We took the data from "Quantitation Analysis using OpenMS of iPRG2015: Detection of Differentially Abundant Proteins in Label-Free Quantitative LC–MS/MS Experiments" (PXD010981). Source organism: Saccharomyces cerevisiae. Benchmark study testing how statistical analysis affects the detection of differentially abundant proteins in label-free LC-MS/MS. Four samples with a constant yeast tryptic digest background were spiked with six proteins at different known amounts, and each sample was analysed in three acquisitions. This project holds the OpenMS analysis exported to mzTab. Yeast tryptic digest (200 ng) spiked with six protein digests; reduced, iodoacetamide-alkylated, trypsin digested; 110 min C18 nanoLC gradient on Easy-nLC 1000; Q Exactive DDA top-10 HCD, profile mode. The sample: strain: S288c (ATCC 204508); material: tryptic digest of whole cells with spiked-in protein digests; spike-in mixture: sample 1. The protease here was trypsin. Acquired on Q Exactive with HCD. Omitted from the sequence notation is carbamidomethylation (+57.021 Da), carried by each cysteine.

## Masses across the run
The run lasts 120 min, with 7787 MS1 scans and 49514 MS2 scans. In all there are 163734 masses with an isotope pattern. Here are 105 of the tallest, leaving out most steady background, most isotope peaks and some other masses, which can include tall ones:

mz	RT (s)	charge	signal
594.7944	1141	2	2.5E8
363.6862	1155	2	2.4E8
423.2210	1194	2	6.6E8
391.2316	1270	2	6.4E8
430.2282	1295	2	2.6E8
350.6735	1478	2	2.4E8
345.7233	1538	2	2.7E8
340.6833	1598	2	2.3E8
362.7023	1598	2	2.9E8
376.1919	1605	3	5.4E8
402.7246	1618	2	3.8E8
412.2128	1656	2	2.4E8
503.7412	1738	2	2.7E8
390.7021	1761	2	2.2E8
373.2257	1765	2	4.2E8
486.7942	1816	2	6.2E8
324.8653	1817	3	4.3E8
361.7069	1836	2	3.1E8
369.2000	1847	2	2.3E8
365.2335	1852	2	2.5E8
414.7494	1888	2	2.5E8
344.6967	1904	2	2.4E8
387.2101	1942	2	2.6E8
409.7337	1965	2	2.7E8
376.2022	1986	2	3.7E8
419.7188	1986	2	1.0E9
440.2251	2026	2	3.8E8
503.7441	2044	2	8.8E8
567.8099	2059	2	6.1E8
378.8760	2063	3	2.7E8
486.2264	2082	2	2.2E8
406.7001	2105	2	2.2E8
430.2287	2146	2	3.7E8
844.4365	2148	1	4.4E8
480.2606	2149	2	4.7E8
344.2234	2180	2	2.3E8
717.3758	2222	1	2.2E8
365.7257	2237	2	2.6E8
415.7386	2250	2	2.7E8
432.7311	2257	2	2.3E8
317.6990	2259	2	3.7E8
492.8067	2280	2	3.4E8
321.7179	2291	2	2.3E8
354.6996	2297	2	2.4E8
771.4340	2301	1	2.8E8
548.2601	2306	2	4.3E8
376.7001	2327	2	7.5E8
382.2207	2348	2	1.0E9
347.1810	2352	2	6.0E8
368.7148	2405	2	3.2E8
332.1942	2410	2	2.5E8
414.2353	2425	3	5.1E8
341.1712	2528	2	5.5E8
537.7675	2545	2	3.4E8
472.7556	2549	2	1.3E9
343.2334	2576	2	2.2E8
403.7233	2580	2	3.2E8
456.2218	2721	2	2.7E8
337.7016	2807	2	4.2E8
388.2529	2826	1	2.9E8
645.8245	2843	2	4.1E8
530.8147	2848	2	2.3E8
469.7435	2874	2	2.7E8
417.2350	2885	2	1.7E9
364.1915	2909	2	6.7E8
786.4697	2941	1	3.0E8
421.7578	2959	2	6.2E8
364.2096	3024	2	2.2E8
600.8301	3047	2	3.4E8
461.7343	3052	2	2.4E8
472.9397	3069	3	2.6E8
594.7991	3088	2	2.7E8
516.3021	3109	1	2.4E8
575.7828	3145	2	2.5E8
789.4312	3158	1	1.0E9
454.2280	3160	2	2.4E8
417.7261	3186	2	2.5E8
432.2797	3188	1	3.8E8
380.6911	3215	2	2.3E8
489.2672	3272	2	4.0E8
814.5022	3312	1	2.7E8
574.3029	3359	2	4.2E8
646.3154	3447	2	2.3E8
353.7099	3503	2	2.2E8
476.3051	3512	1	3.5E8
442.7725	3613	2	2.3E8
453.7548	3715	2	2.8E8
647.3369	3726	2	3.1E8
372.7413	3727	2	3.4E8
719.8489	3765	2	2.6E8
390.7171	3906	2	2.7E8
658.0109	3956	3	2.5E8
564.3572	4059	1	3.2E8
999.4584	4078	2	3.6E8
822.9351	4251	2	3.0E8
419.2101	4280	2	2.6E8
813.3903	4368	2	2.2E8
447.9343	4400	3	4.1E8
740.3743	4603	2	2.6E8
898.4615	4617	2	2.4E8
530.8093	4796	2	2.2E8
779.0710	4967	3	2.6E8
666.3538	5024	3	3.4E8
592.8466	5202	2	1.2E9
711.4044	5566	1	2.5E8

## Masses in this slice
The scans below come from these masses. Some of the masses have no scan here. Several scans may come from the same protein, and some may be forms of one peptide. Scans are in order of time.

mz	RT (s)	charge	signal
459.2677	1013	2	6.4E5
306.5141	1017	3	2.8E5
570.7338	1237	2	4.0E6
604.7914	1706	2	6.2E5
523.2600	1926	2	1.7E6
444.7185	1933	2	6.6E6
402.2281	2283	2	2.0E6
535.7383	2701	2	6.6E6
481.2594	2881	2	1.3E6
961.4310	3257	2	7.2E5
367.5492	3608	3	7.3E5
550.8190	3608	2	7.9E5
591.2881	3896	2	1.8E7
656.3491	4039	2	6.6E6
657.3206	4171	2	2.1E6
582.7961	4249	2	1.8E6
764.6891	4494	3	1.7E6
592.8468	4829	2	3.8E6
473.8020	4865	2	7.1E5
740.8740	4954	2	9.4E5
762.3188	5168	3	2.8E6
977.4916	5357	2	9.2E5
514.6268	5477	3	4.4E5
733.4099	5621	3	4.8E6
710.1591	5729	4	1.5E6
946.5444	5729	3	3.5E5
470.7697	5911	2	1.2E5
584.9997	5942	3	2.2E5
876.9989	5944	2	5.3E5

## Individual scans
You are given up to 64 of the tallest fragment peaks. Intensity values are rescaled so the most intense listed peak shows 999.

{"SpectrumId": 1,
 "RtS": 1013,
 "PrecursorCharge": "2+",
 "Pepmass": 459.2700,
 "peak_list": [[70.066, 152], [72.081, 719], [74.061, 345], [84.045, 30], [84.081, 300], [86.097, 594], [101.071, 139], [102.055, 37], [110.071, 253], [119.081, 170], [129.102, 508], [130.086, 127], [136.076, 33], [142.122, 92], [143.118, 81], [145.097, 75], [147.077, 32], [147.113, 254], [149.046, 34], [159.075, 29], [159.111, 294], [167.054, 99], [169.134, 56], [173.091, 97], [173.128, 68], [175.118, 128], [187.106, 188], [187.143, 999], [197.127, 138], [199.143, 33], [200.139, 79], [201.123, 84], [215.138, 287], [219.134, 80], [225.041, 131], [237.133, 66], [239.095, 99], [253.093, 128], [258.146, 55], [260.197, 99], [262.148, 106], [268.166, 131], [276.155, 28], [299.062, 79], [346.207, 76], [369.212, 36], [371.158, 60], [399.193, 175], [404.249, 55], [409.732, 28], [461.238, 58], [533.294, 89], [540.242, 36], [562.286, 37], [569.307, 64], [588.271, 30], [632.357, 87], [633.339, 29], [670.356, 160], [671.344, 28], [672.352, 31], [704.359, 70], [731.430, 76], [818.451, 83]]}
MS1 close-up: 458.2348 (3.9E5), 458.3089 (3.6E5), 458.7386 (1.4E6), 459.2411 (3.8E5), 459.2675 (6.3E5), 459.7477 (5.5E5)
Interpretation: VSVVEKEK
Chance of being right: 99%
From: Ubiquitin carboxyl-terminal hydrolase 6 (UBP6, P43593)
Ions assigned: 72.081 (immonium V); 84.045 (immonium E-H2O); 84.081 (immonium K-NH3); 102.055 (immonium E); 129.102 (y1-H2O); 130.086 (y1-NH3); 147.113 (y1); 159.111 (a2); 187.106 (b2); 258.146 (y2-H2O); 268.166 (b3-H2O); 276.155 (y2); 404.249 (y3); 409.732 (y7++); 533.294 (y4); 632.357 (y5); 731.430 (y6); 818.451 (y7)

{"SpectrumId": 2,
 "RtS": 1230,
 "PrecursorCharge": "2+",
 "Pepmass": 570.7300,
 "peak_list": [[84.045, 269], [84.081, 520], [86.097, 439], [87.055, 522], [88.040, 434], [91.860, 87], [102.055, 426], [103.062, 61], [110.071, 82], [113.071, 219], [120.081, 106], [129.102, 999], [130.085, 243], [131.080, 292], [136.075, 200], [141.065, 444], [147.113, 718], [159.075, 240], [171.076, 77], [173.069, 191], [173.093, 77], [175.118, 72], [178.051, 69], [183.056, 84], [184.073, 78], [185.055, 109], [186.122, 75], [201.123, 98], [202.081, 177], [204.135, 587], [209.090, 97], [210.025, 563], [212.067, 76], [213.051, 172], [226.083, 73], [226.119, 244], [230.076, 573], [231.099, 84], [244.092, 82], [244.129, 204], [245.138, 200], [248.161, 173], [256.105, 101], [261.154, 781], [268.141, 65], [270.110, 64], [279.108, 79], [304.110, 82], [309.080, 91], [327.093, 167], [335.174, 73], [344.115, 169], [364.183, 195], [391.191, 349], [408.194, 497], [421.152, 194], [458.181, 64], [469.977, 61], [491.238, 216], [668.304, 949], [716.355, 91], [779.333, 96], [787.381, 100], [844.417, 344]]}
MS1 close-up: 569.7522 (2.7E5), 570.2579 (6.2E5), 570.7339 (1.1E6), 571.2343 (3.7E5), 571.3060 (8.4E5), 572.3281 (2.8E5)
Interpretation: NDNEPYCTK
Chance of being right: 90%
From: NADP-dependent alcohol dehydrogenase 6 (ADH6, Q04894)
Ions assigned: 84.045 (immonium E-H2O); 84.081 (immonium K-NH3); 87.055 (a1); 88.040 (immonium D); 102.055 (immonium E); 129.102 (y1-H2O); 130.085 (y1-NH3); 136.075 (immonium Y); 147.113 (y1); 202.081 (a2); 212.067 (b2-H2O); 213.051 (b2-NH3); 230.076 (b2); 248.161 (y2); 327.093 (b3-NH3); 344.115 (b3); 408.194 (y3); 421.152 (int(PYC)); 668.304 (y5); 779.333 (y6-H2O)

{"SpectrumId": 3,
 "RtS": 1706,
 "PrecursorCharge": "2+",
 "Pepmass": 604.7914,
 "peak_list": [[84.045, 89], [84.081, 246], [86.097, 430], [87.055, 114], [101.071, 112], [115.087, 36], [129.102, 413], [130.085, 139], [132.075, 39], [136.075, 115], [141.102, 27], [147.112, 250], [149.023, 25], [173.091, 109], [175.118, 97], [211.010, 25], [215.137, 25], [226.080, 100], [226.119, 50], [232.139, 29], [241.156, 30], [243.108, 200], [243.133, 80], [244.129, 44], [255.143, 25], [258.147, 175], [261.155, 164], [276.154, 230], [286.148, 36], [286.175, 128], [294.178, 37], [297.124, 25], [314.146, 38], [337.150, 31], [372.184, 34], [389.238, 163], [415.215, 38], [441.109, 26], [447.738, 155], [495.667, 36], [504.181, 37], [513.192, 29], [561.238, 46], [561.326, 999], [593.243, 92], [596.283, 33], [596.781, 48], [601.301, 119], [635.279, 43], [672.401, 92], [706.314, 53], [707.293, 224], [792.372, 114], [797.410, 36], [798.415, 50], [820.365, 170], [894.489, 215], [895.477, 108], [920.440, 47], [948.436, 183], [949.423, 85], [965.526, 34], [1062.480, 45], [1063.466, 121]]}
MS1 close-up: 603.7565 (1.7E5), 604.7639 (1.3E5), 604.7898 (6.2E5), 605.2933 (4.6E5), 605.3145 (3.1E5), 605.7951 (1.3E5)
Interpretation: RCFENLQNK
Chance of being right: 95%
From: Ubiquitin carboxyl-terminal hydrolase 6 (UBP6, P43593)
Ions assigned: 84.045 (immonium E-H2O); 84.081 (immonium K-NH3); 86.097 (immonium L/I); 87.055 (immonium N); 101.071 (immonium Q); 129.102 (y1-H2O); 130.085 (y1-NH3); 147.112 (y1); 244.129 (y2-NH3); 261.155 (y2); 297.124 (b4++); 372.184 (y3-NH3); 593.243 (b4); 596.283 (parent-NH3++); 707.293 (b5); 820.365 (b6); 920.440 (a7); 948.436 (b7); 1062.480 (b8)

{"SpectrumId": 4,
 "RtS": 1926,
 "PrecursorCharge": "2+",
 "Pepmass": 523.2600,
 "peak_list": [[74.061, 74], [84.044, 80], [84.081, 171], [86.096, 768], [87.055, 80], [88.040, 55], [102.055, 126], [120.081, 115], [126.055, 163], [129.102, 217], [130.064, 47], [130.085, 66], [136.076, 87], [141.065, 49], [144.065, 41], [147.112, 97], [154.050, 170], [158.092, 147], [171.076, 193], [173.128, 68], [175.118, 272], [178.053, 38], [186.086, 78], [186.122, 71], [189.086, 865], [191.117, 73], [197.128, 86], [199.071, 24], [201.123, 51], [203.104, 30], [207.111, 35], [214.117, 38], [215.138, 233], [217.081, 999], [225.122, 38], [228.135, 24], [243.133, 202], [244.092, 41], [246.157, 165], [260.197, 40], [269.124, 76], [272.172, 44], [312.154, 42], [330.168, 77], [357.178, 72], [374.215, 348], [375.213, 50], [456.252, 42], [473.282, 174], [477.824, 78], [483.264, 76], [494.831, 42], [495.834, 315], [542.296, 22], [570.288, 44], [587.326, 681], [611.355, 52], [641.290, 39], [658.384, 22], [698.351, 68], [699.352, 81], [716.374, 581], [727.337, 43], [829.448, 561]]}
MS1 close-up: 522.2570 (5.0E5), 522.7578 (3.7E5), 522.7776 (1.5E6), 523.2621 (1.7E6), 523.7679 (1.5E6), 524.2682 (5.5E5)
Interpretation: SELENVQAR
Chance of being right: 90%
From: Periodic tryptophan protein 1 (PWP1, P21304)
Ions assigned: 84.044 (immonium E-H2O); 86.096 (immonium L/I); 87.055 (immonium N); 102.055 (immonium E); 158.092 (y1-NH3); 175.118 (y1); 186.122 (int(NV-CO)); 189.086 (a2); 199.071 (b2-H2O); 214.117 (int(NV)); 215.138 (int(EL-CO)); 217.081 (b2); 225.122 (int(EL-H2O)); 228.135 (int(VQ)); 243.133 (int(EL)); 244.092 (int(EN)); 246.157 (y2); 312.154 (b3-H2O); 330.168 (b3); 357.178 (int(LEN)); 374.215 (y3); 456.252 (y4-NH3); 473.282 (y4); 587.326 (y5); 698.351 (y6-H2O); 699.352 (y6-NH3); 716.374 (y6); 829.448 (y7)

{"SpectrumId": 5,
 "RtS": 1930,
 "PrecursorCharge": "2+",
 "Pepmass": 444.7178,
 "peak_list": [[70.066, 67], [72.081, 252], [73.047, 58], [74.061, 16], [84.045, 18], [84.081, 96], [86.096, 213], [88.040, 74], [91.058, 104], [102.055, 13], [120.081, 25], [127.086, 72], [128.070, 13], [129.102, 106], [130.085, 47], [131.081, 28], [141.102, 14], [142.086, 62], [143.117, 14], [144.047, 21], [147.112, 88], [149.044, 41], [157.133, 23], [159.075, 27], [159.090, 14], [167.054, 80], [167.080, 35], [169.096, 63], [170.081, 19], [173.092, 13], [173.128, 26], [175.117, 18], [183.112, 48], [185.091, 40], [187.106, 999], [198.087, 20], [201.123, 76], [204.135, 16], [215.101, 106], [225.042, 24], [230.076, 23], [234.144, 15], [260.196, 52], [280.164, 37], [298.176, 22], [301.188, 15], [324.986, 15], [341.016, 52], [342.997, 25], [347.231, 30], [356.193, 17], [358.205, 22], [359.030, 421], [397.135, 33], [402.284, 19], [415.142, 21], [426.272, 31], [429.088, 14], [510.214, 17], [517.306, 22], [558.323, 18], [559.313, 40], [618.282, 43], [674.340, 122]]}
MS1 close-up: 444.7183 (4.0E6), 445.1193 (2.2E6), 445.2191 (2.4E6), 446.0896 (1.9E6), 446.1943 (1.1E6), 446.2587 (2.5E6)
Interpretation: DVDDPSLK
Chance of being right: 95%
From: Dolichyl-phosphate-mannose--protein mannosyltransferase 4 (PMT4, P46971)
Ions assigned: 70.066 (immonium P); 72.081 (immonium V); 84.081 (immonium K-NH3); 86.096 (immonium L/I); 88.040 (a1); 129.102 (y1-H2O); 130.085 (y1-NH3); 147.112 (y1); 167.080 (int(PS-H2O)); 173.128 (int(SL-CO)); 183.112 (int(SL-H2O)); 185.091 (int(PS)); 187.106 (a2); 201.123 (int(SL)); 215.101 (b2); 260.196 (y2); 280.164 (int(PSL-H2O)); 298.176 (int(PSL)); 347.231 (y3); 426.272 (y4-H2O); 559.313 (y5); 674.340 (y6)

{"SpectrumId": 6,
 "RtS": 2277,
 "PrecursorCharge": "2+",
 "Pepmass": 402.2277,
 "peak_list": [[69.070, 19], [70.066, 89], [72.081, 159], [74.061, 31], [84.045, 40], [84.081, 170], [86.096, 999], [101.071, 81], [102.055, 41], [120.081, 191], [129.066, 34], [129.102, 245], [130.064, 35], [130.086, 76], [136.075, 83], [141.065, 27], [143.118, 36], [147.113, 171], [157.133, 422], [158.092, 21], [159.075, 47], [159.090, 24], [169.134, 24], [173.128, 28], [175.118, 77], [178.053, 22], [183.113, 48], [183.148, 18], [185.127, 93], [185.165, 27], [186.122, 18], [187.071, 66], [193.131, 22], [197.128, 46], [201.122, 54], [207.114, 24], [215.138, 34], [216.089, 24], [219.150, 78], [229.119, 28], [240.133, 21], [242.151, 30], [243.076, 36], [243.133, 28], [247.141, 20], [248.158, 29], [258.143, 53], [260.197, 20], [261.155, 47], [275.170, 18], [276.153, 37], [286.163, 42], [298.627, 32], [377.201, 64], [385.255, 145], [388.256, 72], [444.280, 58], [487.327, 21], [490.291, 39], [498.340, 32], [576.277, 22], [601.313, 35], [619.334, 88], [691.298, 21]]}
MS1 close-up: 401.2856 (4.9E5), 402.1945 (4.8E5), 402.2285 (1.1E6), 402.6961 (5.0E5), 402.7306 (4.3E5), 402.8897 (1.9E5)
Interpretation: ALELTEK
Chance of being right: 85%
Other contenders: none of these (15%)
From: Mitochondrial-processing peptidase subunit alpha (MAS2, P11914)
Ions assigned: 74.061 (immonium T); 84.045 (immonium E-H2O); 84.081 (immonium K-NH3); 86.096 (immonium L/I); 102.055 (immonium E); 129.102 (y1-H2O); 130.086 (y1-NH3); 147.113 (y1); 157.133 (a2); 185.127 (b2); 197.128 (int(LT-H2O)); 215.138 (int(LT)); 243.133 (int(LE)); 258.143 (y2-H2O); 276.153 (y2); 377.201 (y3); 490.291 (y4); 601.313 (y5-H2O); 619.334 (y5)

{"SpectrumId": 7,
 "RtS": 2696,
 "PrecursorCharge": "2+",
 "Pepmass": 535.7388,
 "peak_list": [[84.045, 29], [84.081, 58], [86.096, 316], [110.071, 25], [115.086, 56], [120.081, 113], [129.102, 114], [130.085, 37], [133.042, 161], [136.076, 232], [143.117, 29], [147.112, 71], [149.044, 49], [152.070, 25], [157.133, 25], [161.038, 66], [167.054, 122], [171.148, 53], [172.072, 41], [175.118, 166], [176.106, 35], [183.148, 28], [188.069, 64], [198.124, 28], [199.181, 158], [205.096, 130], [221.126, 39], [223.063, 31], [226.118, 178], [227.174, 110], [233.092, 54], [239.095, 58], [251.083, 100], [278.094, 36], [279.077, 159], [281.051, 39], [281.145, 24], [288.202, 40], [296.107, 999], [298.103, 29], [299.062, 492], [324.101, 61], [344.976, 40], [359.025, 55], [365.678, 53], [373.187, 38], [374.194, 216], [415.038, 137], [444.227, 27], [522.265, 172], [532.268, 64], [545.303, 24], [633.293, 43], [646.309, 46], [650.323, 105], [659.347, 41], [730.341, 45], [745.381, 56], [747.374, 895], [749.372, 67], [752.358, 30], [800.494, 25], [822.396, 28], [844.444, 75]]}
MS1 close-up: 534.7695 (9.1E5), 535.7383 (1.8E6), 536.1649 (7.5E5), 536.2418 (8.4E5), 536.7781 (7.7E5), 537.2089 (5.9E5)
Interpretation: CYPQFAER
Chance of being right: 98%
From: Ubiquitin carboxyl-terminal hydrolase 6 (UBP6, P43593)
Ions assigned: 84.045 (immonium E-H2O); 120.081 (immonium F); 133.042 (a1); 136.076 (immonium Y); 175.118 (y1); 198.124 (int(PQ-CO)); 226.118 (int(PQ)); 296.107 (a2); 324.101 (b2); 365.678 (y6-NH3++); 373.187 (int(PQF)); 374.194 (y6++); 522.265 (y4); 633.293 (y5-NH3); 650.323 (y5); 730.341 (y6-NH3); 747.374 (y6)

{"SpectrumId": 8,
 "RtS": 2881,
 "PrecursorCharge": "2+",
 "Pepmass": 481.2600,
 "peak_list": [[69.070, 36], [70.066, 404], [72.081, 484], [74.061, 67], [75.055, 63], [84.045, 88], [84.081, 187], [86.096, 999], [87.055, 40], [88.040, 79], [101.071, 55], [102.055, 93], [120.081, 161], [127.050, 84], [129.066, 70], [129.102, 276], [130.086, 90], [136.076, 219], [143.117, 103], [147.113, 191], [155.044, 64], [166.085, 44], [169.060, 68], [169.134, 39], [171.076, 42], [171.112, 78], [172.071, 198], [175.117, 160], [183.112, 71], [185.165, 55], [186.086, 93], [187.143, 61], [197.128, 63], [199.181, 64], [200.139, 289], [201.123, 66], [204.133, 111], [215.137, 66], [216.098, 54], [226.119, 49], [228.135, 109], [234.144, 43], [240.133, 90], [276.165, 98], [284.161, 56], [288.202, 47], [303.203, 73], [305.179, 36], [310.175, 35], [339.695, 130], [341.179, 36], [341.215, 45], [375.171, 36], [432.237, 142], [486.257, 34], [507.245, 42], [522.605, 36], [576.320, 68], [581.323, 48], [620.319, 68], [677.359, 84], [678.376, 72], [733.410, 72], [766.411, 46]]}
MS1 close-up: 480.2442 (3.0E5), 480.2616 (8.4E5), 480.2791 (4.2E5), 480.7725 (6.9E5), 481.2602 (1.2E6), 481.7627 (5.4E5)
Interpretation: GNLTCIVGK
Chance of being right: 99%
From: Metal resistance protein YCF1 (YCF1, P39109)
Ions assigned: 72.081 (immonium V); 74.061 (immonium T); 84.081 (immonium K-NH3); 86.096 (immonium L/I); 87.055 (immonium N); 129.102 (y1-H2O); 130.086 (y1-NH3); 147.113 (y1); 155.044 (b2-NH3); 172.071 (b2); 204.133 (y2); 303.203 (y3); 375.171 (int(LTC)); 576.320 (y5); 677.359 (y6)

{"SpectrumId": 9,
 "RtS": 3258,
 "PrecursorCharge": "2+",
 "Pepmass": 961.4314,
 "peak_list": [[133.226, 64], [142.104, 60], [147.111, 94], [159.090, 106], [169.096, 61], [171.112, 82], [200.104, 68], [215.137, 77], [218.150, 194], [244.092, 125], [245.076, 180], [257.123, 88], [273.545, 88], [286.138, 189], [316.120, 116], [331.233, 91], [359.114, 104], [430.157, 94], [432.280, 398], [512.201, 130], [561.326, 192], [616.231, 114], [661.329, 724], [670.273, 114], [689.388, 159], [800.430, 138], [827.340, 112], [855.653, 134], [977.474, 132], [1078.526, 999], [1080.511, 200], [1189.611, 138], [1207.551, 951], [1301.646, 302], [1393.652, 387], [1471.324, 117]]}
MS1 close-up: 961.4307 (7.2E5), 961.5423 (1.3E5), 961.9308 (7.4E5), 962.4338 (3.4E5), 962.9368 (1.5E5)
Interpretation: VADENWETCQQETLAK
Chance of being right: 99%
From: THO complex subunit MFT1 (MFT1, P33441)
Ions assigned: 147.111 (y1); 159.090 (immonium W); 171.112 (b2); 215.137 (int(TL)); 218.150 (y2); 244.092 (int(EN)); 245.076 (int(DE)); 257.123 (int(QQ)); 286.138 (b3); 331.233 (y3); 430.157 (int(ADEN)); 432.280 (y4); 512.201 (b5-NH3); 561.326 (y5); 689.388 (y6); 800.430 (y7-NH3); 977.474 (y8); 1078.526 (y9); 1207.551 (y10); 1393.652 (y11)

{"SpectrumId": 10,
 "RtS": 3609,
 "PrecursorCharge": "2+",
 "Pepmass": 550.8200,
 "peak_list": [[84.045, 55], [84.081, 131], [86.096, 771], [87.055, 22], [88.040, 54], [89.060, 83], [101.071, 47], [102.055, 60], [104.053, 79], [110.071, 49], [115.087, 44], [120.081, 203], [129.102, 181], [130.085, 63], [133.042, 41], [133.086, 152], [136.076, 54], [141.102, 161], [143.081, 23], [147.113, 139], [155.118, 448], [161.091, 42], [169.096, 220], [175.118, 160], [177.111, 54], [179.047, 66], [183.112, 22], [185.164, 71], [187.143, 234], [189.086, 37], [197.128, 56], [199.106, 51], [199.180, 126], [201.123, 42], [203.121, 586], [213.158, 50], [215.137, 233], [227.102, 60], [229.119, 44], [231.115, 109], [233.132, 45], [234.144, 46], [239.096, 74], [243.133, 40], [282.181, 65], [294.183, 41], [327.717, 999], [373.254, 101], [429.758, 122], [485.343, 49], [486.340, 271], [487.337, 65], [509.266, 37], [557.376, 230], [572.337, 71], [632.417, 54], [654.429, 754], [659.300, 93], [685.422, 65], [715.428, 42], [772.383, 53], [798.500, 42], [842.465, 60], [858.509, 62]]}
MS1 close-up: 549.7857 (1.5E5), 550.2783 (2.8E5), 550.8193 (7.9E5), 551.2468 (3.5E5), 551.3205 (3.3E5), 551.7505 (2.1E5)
Interpretation: ELPEFPIKK
Chance of being right: 95%
From: Uncharacterized protein RSN1 (RSN1, Q03516)
Ions assigned: 84.045 (immonium E-H2O); 84.081 (immonium K-NH3); 86.096 (immonium L/I); 102.055 (a1); 120.081 (immonium F); 129.102 (y1-H2O); 130.085 (y1-NH3); 147.113 (y1); 215.137 (a2); 243.133 (b2); 429.758 (y7++); 485.343 (y4); 632.417 (y5); 858.509 (y7)

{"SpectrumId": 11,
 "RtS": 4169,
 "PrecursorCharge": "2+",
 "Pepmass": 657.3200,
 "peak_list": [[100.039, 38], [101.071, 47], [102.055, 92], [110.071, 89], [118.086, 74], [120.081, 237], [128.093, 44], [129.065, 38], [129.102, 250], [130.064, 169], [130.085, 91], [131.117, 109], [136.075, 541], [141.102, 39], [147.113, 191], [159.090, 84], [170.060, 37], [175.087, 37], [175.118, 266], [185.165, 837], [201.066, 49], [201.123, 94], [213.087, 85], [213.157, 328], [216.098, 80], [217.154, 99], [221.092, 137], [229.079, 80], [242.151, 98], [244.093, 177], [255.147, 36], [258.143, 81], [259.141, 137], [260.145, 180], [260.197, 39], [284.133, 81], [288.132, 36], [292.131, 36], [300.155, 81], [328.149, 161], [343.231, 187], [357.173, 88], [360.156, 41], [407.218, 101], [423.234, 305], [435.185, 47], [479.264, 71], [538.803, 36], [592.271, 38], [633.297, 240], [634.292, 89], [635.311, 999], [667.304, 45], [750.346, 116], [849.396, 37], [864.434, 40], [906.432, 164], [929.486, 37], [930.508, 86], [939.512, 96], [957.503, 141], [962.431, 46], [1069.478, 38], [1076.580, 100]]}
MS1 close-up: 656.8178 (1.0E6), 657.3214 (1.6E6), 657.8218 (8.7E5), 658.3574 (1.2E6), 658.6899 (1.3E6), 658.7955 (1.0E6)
Interpretation: no peptide assigned

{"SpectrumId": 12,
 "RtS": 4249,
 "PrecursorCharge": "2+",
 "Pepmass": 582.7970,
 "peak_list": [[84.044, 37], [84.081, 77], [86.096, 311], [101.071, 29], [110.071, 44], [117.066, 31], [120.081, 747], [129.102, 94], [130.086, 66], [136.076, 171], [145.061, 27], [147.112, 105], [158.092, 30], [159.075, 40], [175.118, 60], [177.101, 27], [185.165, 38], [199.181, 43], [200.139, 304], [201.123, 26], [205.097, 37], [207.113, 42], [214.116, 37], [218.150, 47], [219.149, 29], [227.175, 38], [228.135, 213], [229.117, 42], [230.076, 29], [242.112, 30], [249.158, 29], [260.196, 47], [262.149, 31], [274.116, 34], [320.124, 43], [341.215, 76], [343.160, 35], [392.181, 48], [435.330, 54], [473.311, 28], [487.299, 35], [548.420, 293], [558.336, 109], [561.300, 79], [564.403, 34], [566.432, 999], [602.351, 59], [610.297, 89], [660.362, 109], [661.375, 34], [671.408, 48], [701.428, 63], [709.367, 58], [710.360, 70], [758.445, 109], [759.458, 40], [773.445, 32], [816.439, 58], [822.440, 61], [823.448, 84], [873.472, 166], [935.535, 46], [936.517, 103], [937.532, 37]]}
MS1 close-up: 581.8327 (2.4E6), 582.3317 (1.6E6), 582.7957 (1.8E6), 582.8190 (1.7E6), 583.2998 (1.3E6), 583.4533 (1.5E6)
Interpretation: GSFGDVENVLK
Chance of being right: 99%
From: Mitochondrial-processing peptidase subunit alpha (MAS2, P11914)
Ions assigned: 84.044 (immonium E-H2O); 84.081 (immonium K-NH3); 86.096 (immonium L/I); 117.066 (a2); 120.081 (immonium F); 129.102 (y1-H2O); 130.086 (y1-NH3); 145.061 (b2); 147.112 (y1); 260.196 (y2); 274.116 (b3-H2O); 320.124 (int(FGD)); 343.160 (int(VEN)); 473.311 (y4); 602.351 (y5); 701.428 (y6); 816.439 (y7); 873.472 (y8)

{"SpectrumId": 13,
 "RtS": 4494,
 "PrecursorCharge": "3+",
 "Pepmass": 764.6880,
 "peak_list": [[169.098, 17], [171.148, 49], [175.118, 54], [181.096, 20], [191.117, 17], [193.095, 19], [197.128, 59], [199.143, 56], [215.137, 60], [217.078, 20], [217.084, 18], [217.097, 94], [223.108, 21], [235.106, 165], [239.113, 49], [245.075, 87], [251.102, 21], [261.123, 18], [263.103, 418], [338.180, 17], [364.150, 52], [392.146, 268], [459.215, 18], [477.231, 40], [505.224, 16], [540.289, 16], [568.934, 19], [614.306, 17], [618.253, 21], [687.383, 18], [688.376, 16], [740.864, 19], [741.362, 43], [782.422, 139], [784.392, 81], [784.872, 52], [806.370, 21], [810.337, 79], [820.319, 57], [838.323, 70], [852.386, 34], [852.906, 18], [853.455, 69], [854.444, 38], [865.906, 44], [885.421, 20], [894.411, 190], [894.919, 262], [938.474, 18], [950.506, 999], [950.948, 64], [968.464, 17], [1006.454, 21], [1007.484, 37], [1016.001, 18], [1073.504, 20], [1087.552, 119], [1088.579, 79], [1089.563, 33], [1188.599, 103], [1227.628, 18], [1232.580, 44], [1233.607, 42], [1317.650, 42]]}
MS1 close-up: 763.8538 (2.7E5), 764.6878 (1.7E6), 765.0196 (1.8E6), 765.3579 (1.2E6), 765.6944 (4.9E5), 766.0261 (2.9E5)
Interpretation: FDEIGYSYETHPAPYIAYR
Chance of being right: 99%
From: Dolichyl-phosphate-mannose--protein mannosyltransferase 4 (PMT4, P46971)
Ions assigned: 175.118 (y1); 223.108 (int(YS-CO)); 235.106 (a2); 239.113 (int(TH)); 245.075 (int(DE)); 251.102 (int(YS)); 261.123 (int(PY)); 263.103 (b2); 338.180 (y2); 364.150 (a3); 392.146 (b3); 477.231 (a4); 505.224 (b4); 740.864 (y12++); 782.422 (y6); 784.392 (y13++); 853.455 (y7); 865.906 (y14++); 885.421 (y15-H2O++); 894.411 (y15++); 894.919 (y15++ M+1); 950.506 (y8); 950.948 (y16++); 1087.552 (y9); 1188.599 (y10); 1317.650 (y11)

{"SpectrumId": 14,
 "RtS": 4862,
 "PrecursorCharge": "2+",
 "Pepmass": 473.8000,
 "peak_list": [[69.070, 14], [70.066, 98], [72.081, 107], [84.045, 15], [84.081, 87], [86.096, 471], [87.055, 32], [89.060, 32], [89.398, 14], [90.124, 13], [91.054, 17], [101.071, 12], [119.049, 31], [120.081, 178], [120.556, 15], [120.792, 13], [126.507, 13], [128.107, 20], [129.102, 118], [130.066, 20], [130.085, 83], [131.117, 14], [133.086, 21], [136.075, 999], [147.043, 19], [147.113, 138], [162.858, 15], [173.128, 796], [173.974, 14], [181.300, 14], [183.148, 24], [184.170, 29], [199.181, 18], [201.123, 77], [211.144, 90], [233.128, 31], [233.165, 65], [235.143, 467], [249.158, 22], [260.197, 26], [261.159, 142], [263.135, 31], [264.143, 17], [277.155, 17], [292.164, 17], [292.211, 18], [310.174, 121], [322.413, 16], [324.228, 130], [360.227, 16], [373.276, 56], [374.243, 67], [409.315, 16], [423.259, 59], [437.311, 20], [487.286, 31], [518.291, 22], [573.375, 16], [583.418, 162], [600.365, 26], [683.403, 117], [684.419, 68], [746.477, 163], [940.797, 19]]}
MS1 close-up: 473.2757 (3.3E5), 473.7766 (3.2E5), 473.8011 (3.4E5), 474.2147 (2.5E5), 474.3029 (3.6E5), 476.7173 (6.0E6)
Interpretation: SIYPLLLK
Chance of being right: 95%
From: Golgi apyrase (YND1, P40009)
Ions assigned: 70.066 (immonium P); 84.081 (immonium K-NH3); 86.096 (immonium L/I); 129.102 (y1-H2O); 130.085 (y1-NH3); 136.075 (immonium Y); 147.113 (y1); 173.128 (a2); 183.148 (int(PL-CO)); 201.123 (b2); 211.144 (int(PL)); 249.158 (int(IY-CO)); 260.197 (y2); 277.155 (int(IY)); 292.211 (y5++); 324.228 (int(PLL)); 373.276 (y3); 437.311 (int(PLLL)); 583.418 (y5); 746.477 (y6)

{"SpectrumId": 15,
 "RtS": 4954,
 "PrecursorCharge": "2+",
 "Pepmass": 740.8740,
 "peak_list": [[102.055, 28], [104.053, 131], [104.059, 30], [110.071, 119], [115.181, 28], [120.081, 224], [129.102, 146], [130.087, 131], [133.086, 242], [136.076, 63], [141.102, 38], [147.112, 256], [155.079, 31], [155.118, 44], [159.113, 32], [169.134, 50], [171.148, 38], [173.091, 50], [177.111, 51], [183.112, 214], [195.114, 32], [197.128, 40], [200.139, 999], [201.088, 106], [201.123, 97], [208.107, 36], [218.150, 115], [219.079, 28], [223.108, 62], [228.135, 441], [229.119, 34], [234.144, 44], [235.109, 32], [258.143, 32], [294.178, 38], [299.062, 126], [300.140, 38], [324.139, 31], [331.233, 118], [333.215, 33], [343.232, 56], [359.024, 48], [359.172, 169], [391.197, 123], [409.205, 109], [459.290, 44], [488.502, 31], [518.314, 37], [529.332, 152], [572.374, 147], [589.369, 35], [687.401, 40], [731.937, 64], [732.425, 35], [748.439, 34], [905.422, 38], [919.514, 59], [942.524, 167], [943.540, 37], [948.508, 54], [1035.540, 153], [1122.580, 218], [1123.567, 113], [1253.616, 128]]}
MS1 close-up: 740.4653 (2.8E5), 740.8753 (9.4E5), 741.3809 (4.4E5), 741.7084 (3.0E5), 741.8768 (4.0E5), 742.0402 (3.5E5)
Interpretation: NLMSSNFDLQLAK
Chance of being right: 99%
From: ATP-dependent RNA helicase DBP10 (DBP10, Q12389)
Ions assigned: 104.053 (immonium M); 120.081 (immonium F); 129.102 (y1-H2O); 130.087 (y1-NH3); 147.112 (y1); 200.139 (a2); 201.123 (y2-NH3); 218.150 (y2); 219.079 (int(MS)); 228.135 (b2); 229.119 (int(DL)); 331.233 (y3); 359.172 (b3); 459.290 (y4); 572.374 (y5); 687.401 (y6); 948.508 (y8); 1035.540 (y9); 1122.580 (y10); 1253.616 (y11)

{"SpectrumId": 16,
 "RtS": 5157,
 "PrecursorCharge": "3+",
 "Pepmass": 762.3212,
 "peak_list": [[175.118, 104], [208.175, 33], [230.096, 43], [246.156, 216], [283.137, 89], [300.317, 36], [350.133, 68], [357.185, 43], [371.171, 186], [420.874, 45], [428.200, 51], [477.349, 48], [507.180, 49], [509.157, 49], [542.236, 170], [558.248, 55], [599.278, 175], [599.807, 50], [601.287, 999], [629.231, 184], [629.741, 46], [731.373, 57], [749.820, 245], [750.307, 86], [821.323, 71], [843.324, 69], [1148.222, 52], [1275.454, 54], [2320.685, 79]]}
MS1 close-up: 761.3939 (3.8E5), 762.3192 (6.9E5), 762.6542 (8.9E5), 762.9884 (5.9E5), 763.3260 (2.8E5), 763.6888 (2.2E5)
Interpretation: no peptide assigned

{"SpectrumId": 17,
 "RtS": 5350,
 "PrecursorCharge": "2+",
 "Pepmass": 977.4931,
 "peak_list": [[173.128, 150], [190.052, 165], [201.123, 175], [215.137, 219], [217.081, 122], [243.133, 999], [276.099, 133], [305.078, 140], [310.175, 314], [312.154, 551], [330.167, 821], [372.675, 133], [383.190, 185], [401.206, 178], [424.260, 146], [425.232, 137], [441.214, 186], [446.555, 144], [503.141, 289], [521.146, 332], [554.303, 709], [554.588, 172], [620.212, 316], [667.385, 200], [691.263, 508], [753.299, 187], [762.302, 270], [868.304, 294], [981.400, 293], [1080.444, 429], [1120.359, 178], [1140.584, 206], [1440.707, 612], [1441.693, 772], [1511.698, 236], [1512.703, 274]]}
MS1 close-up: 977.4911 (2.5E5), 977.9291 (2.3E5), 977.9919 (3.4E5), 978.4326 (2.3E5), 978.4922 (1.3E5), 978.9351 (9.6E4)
Interpretation: IESLAGGGESDSALILMYK
Chance of being right: 90%
From: Ubiquitin carboxyl-terminal hydrolase 6 (UBP6, P43593)
Ions assigned: 173.128 (int(SL-CO)); 201.123 (int(SL)); 215.137 (a2); 217.081 (int(ES)); 243.133 (b2); 310.175 (y2); 312.154 (b3-H2O); 330.167 (b3); 401.206 (int(ESLA)); 425.232 (b4-H2O); 441.214 (y3); 554.303 (y4); 667.385 (y5); 1140.584 (y10); 1440.707 (y14)

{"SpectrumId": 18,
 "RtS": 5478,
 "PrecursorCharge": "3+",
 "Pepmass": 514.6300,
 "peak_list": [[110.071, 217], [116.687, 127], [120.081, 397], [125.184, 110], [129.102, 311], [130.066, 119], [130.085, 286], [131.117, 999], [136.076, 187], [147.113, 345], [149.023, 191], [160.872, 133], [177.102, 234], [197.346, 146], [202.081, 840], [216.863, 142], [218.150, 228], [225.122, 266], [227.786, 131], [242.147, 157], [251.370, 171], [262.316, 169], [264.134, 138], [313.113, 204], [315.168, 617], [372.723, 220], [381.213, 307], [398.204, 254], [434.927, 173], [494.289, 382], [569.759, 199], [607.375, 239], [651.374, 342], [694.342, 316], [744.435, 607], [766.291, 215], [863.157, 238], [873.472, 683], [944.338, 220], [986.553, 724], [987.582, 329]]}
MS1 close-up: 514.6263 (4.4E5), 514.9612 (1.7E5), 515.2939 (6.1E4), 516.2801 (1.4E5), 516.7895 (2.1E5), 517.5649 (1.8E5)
Interpretation: LQSNILEHLLYAK
Chance of being right: 90%
From: Mitochondrial RNA-splicing protein MRS1 (MRS1, P07266)
Ions assigned: 110.071 (immonium H); 129.102 (y1-H2O); 130.085 (y1-NH3); 136.076 (immonium Y); 147.113 (y1); 202.081 (int(SN)); 218.150 (y2); 225.122 (b2-NH3); 242.147 (b2); 372.723 (y6++); 381.213 (y3); 494.289 (y4); 607.375 (y5); 651.374 (b6-H2O); 744.435 (y6); 873.472 (y7); 986.553 (y8)

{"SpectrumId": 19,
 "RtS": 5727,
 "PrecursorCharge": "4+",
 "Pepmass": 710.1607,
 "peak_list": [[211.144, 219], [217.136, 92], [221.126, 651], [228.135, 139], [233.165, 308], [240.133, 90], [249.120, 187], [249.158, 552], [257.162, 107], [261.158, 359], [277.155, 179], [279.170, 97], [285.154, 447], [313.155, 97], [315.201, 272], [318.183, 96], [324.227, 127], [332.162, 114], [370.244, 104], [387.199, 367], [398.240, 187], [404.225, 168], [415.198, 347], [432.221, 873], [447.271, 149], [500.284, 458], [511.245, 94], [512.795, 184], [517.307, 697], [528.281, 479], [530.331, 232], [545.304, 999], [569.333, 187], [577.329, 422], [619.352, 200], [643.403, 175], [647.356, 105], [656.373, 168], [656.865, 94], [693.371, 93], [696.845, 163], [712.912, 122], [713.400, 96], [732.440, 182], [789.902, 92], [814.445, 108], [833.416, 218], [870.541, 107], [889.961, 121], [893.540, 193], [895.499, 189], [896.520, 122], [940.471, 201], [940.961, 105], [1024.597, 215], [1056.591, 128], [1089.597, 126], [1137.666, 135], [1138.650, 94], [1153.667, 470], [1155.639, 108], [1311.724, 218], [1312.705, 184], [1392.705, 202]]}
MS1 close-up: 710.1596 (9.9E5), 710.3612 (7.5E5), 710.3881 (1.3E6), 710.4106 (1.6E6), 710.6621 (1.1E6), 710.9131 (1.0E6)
Interpretation: IYPLIKPGSTVMLLGTPDANLISKPAK
Chance of being right: 90%
From: Ubiquitin carboxyl-terminal hydrolase 6 (UBP6, P43593)
Ions assigned: 249.158 (a2); 277.155 (b2); 315.201 (y3); 324.227 (int(PLI)); 332.162 (int(TVM)); 370.244 (y7-NH3++); 530.331 (y5); 577.329 (y11++); 619.352 (y12-NH3++); 643.403 (y6); 647.356 (y13-H2O++); 656.373 (y13++); 712.912 (y14++); 870.541 (y8); 1056.591 (y10); 1089.597 (b21-NH3++); 1153.667 (y11); 1311.724 (y13)

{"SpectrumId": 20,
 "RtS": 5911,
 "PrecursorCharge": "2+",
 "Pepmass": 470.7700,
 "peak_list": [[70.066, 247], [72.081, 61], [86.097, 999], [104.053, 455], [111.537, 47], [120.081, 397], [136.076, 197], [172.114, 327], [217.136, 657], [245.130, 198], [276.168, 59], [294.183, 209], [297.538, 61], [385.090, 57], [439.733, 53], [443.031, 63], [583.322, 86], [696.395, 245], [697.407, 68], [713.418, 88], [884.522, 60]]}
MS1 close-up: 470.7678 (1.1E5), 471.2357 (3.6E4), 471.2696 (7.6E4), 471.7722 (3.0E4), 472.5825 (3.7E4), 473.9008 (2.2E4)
Interpretation: MLLAAFFK
Chance of being right: 90%
From: Metal resistance protein YCF1 (YCF1, P39109)
Ions assigned: 86.097 (immonium L/I); 104.053 (immonium M); 120.081 (immonium F); 217.136 (a2); 245.130 (b2); 276.168 (y2-H2O); 294.183 (y2); 583.322 (y5); 696.395 (y6)

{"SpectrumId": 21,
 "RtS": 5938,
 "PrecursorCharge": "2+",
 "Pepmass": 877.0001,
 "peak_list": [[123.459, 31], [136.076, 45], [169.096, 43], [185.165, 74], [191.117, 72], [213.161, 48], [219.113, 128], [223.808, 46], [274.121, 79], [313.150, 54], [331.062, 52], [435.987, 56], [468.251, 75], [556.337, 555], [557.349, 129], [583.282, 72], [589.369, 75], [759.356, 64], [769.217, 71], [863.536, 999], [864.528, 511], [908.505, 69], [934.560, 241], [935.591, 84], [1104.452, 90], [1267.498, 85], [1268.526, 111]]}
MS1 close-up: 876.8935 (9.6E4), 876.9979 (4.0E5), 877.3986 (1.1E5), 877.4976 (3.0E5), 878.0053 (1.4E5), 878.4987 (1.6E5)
Interpretation: AFLSTALDAPPLPALQK
Chance of being right: 90%
From: Putative ATP-dependent RNA helicase YLR419W (YLR419W, Q06698)
Ions assigned: 169.096 (int(AP)); 191.117 (a2); 219.113 (b2); 556.337 (y5); 589.369 (int(PPLPAL)); 863.536 (y8); 934.560 (y9)

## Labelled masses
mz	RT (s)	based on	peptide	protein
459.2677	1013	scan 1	VSVVEKEK	UBP6
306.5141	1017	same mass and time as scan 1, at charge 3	VSVVEKEK	UBP6
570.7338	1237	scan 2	NDNEPYCTK	ADH6
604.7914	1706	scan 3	RCFENLQNK	UBP6
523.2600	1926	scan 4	SELENVQAR	PWP1
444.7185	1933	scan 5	DVDDPSLK	PMT4
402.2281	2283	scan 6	ALELTEK	MAS2
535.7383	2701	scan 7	CYPQFAER	UBP6
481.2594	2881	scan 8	GNLTCIVGK	YCF1
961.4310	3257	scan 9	VADENWETCQQETLAK	MFT1
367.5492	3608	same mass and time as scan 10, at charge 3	ELPEFPIKK	RSN1
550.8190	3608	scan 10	ELPEFPIKK	RSN1
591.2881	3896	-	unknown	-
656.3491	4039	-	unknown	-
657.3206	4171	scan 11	unknown	-
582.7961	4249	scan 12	GSFGDVENVLK	MAS2
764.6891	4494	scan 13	FDEIGYSYETHPAPYIAYR	PMT4
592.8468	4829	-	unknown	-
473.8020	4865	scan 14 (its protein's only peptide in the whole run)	SIYPLLLK	YND1 (rests on one peptide)
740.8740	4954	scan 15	NLMSSNFDLQLAK	DBP10
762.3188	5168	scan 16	unknown	-
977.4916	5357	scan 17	IESLAGGGESDSALILMYK	UBP6
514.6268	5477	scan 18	LQSNILEHLLYAK	MRS1
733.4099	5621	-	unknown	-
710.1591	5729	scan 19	IYPLIKPGSTVMLLGTPDANLISKPAK	UBP6
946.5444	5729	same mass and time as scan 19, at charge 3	IYPLIKPGSTVMLLGTPDANLISKPAK	UBP6
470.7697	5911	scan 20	MLLAAFFK	YCF1
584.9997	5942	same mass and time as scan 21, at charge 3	AFLSTALDAPPLPALQK	YLR419W
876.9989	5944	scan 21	AFLSTALDAPPLPALQK	YLR419W

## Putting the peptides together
- Scans 1, 3, 7, 17 and 19: 5 peptides of Ubiquitin carboxyl-terminal hydrolase 6 (UBP6, P43593). These scans cover residues 61-87, 166-174, 191-198 and 469-495 of its 499 residues.
- Scans 5 and 13: 2 peptides of Dolichyl-phosphate-mannose--protein mannosyltransferase 4 (PMT4, P46971). These scans cover residues 18-25 and 124-142 of its 762 residues.
- Scans 6 and 12: 2 peptides of Mitochondrial-processing peptidase subunit alpha (MAS2, P11914). These scans cover residues 212-218 and 451-461 of its 482 residues.
- Scans 8 and 20: 2 peptides of Metal resistance protein YCF1 (YCF1, P39109). These scans cover residues 287-294 and 656-664 of its 1515 residues.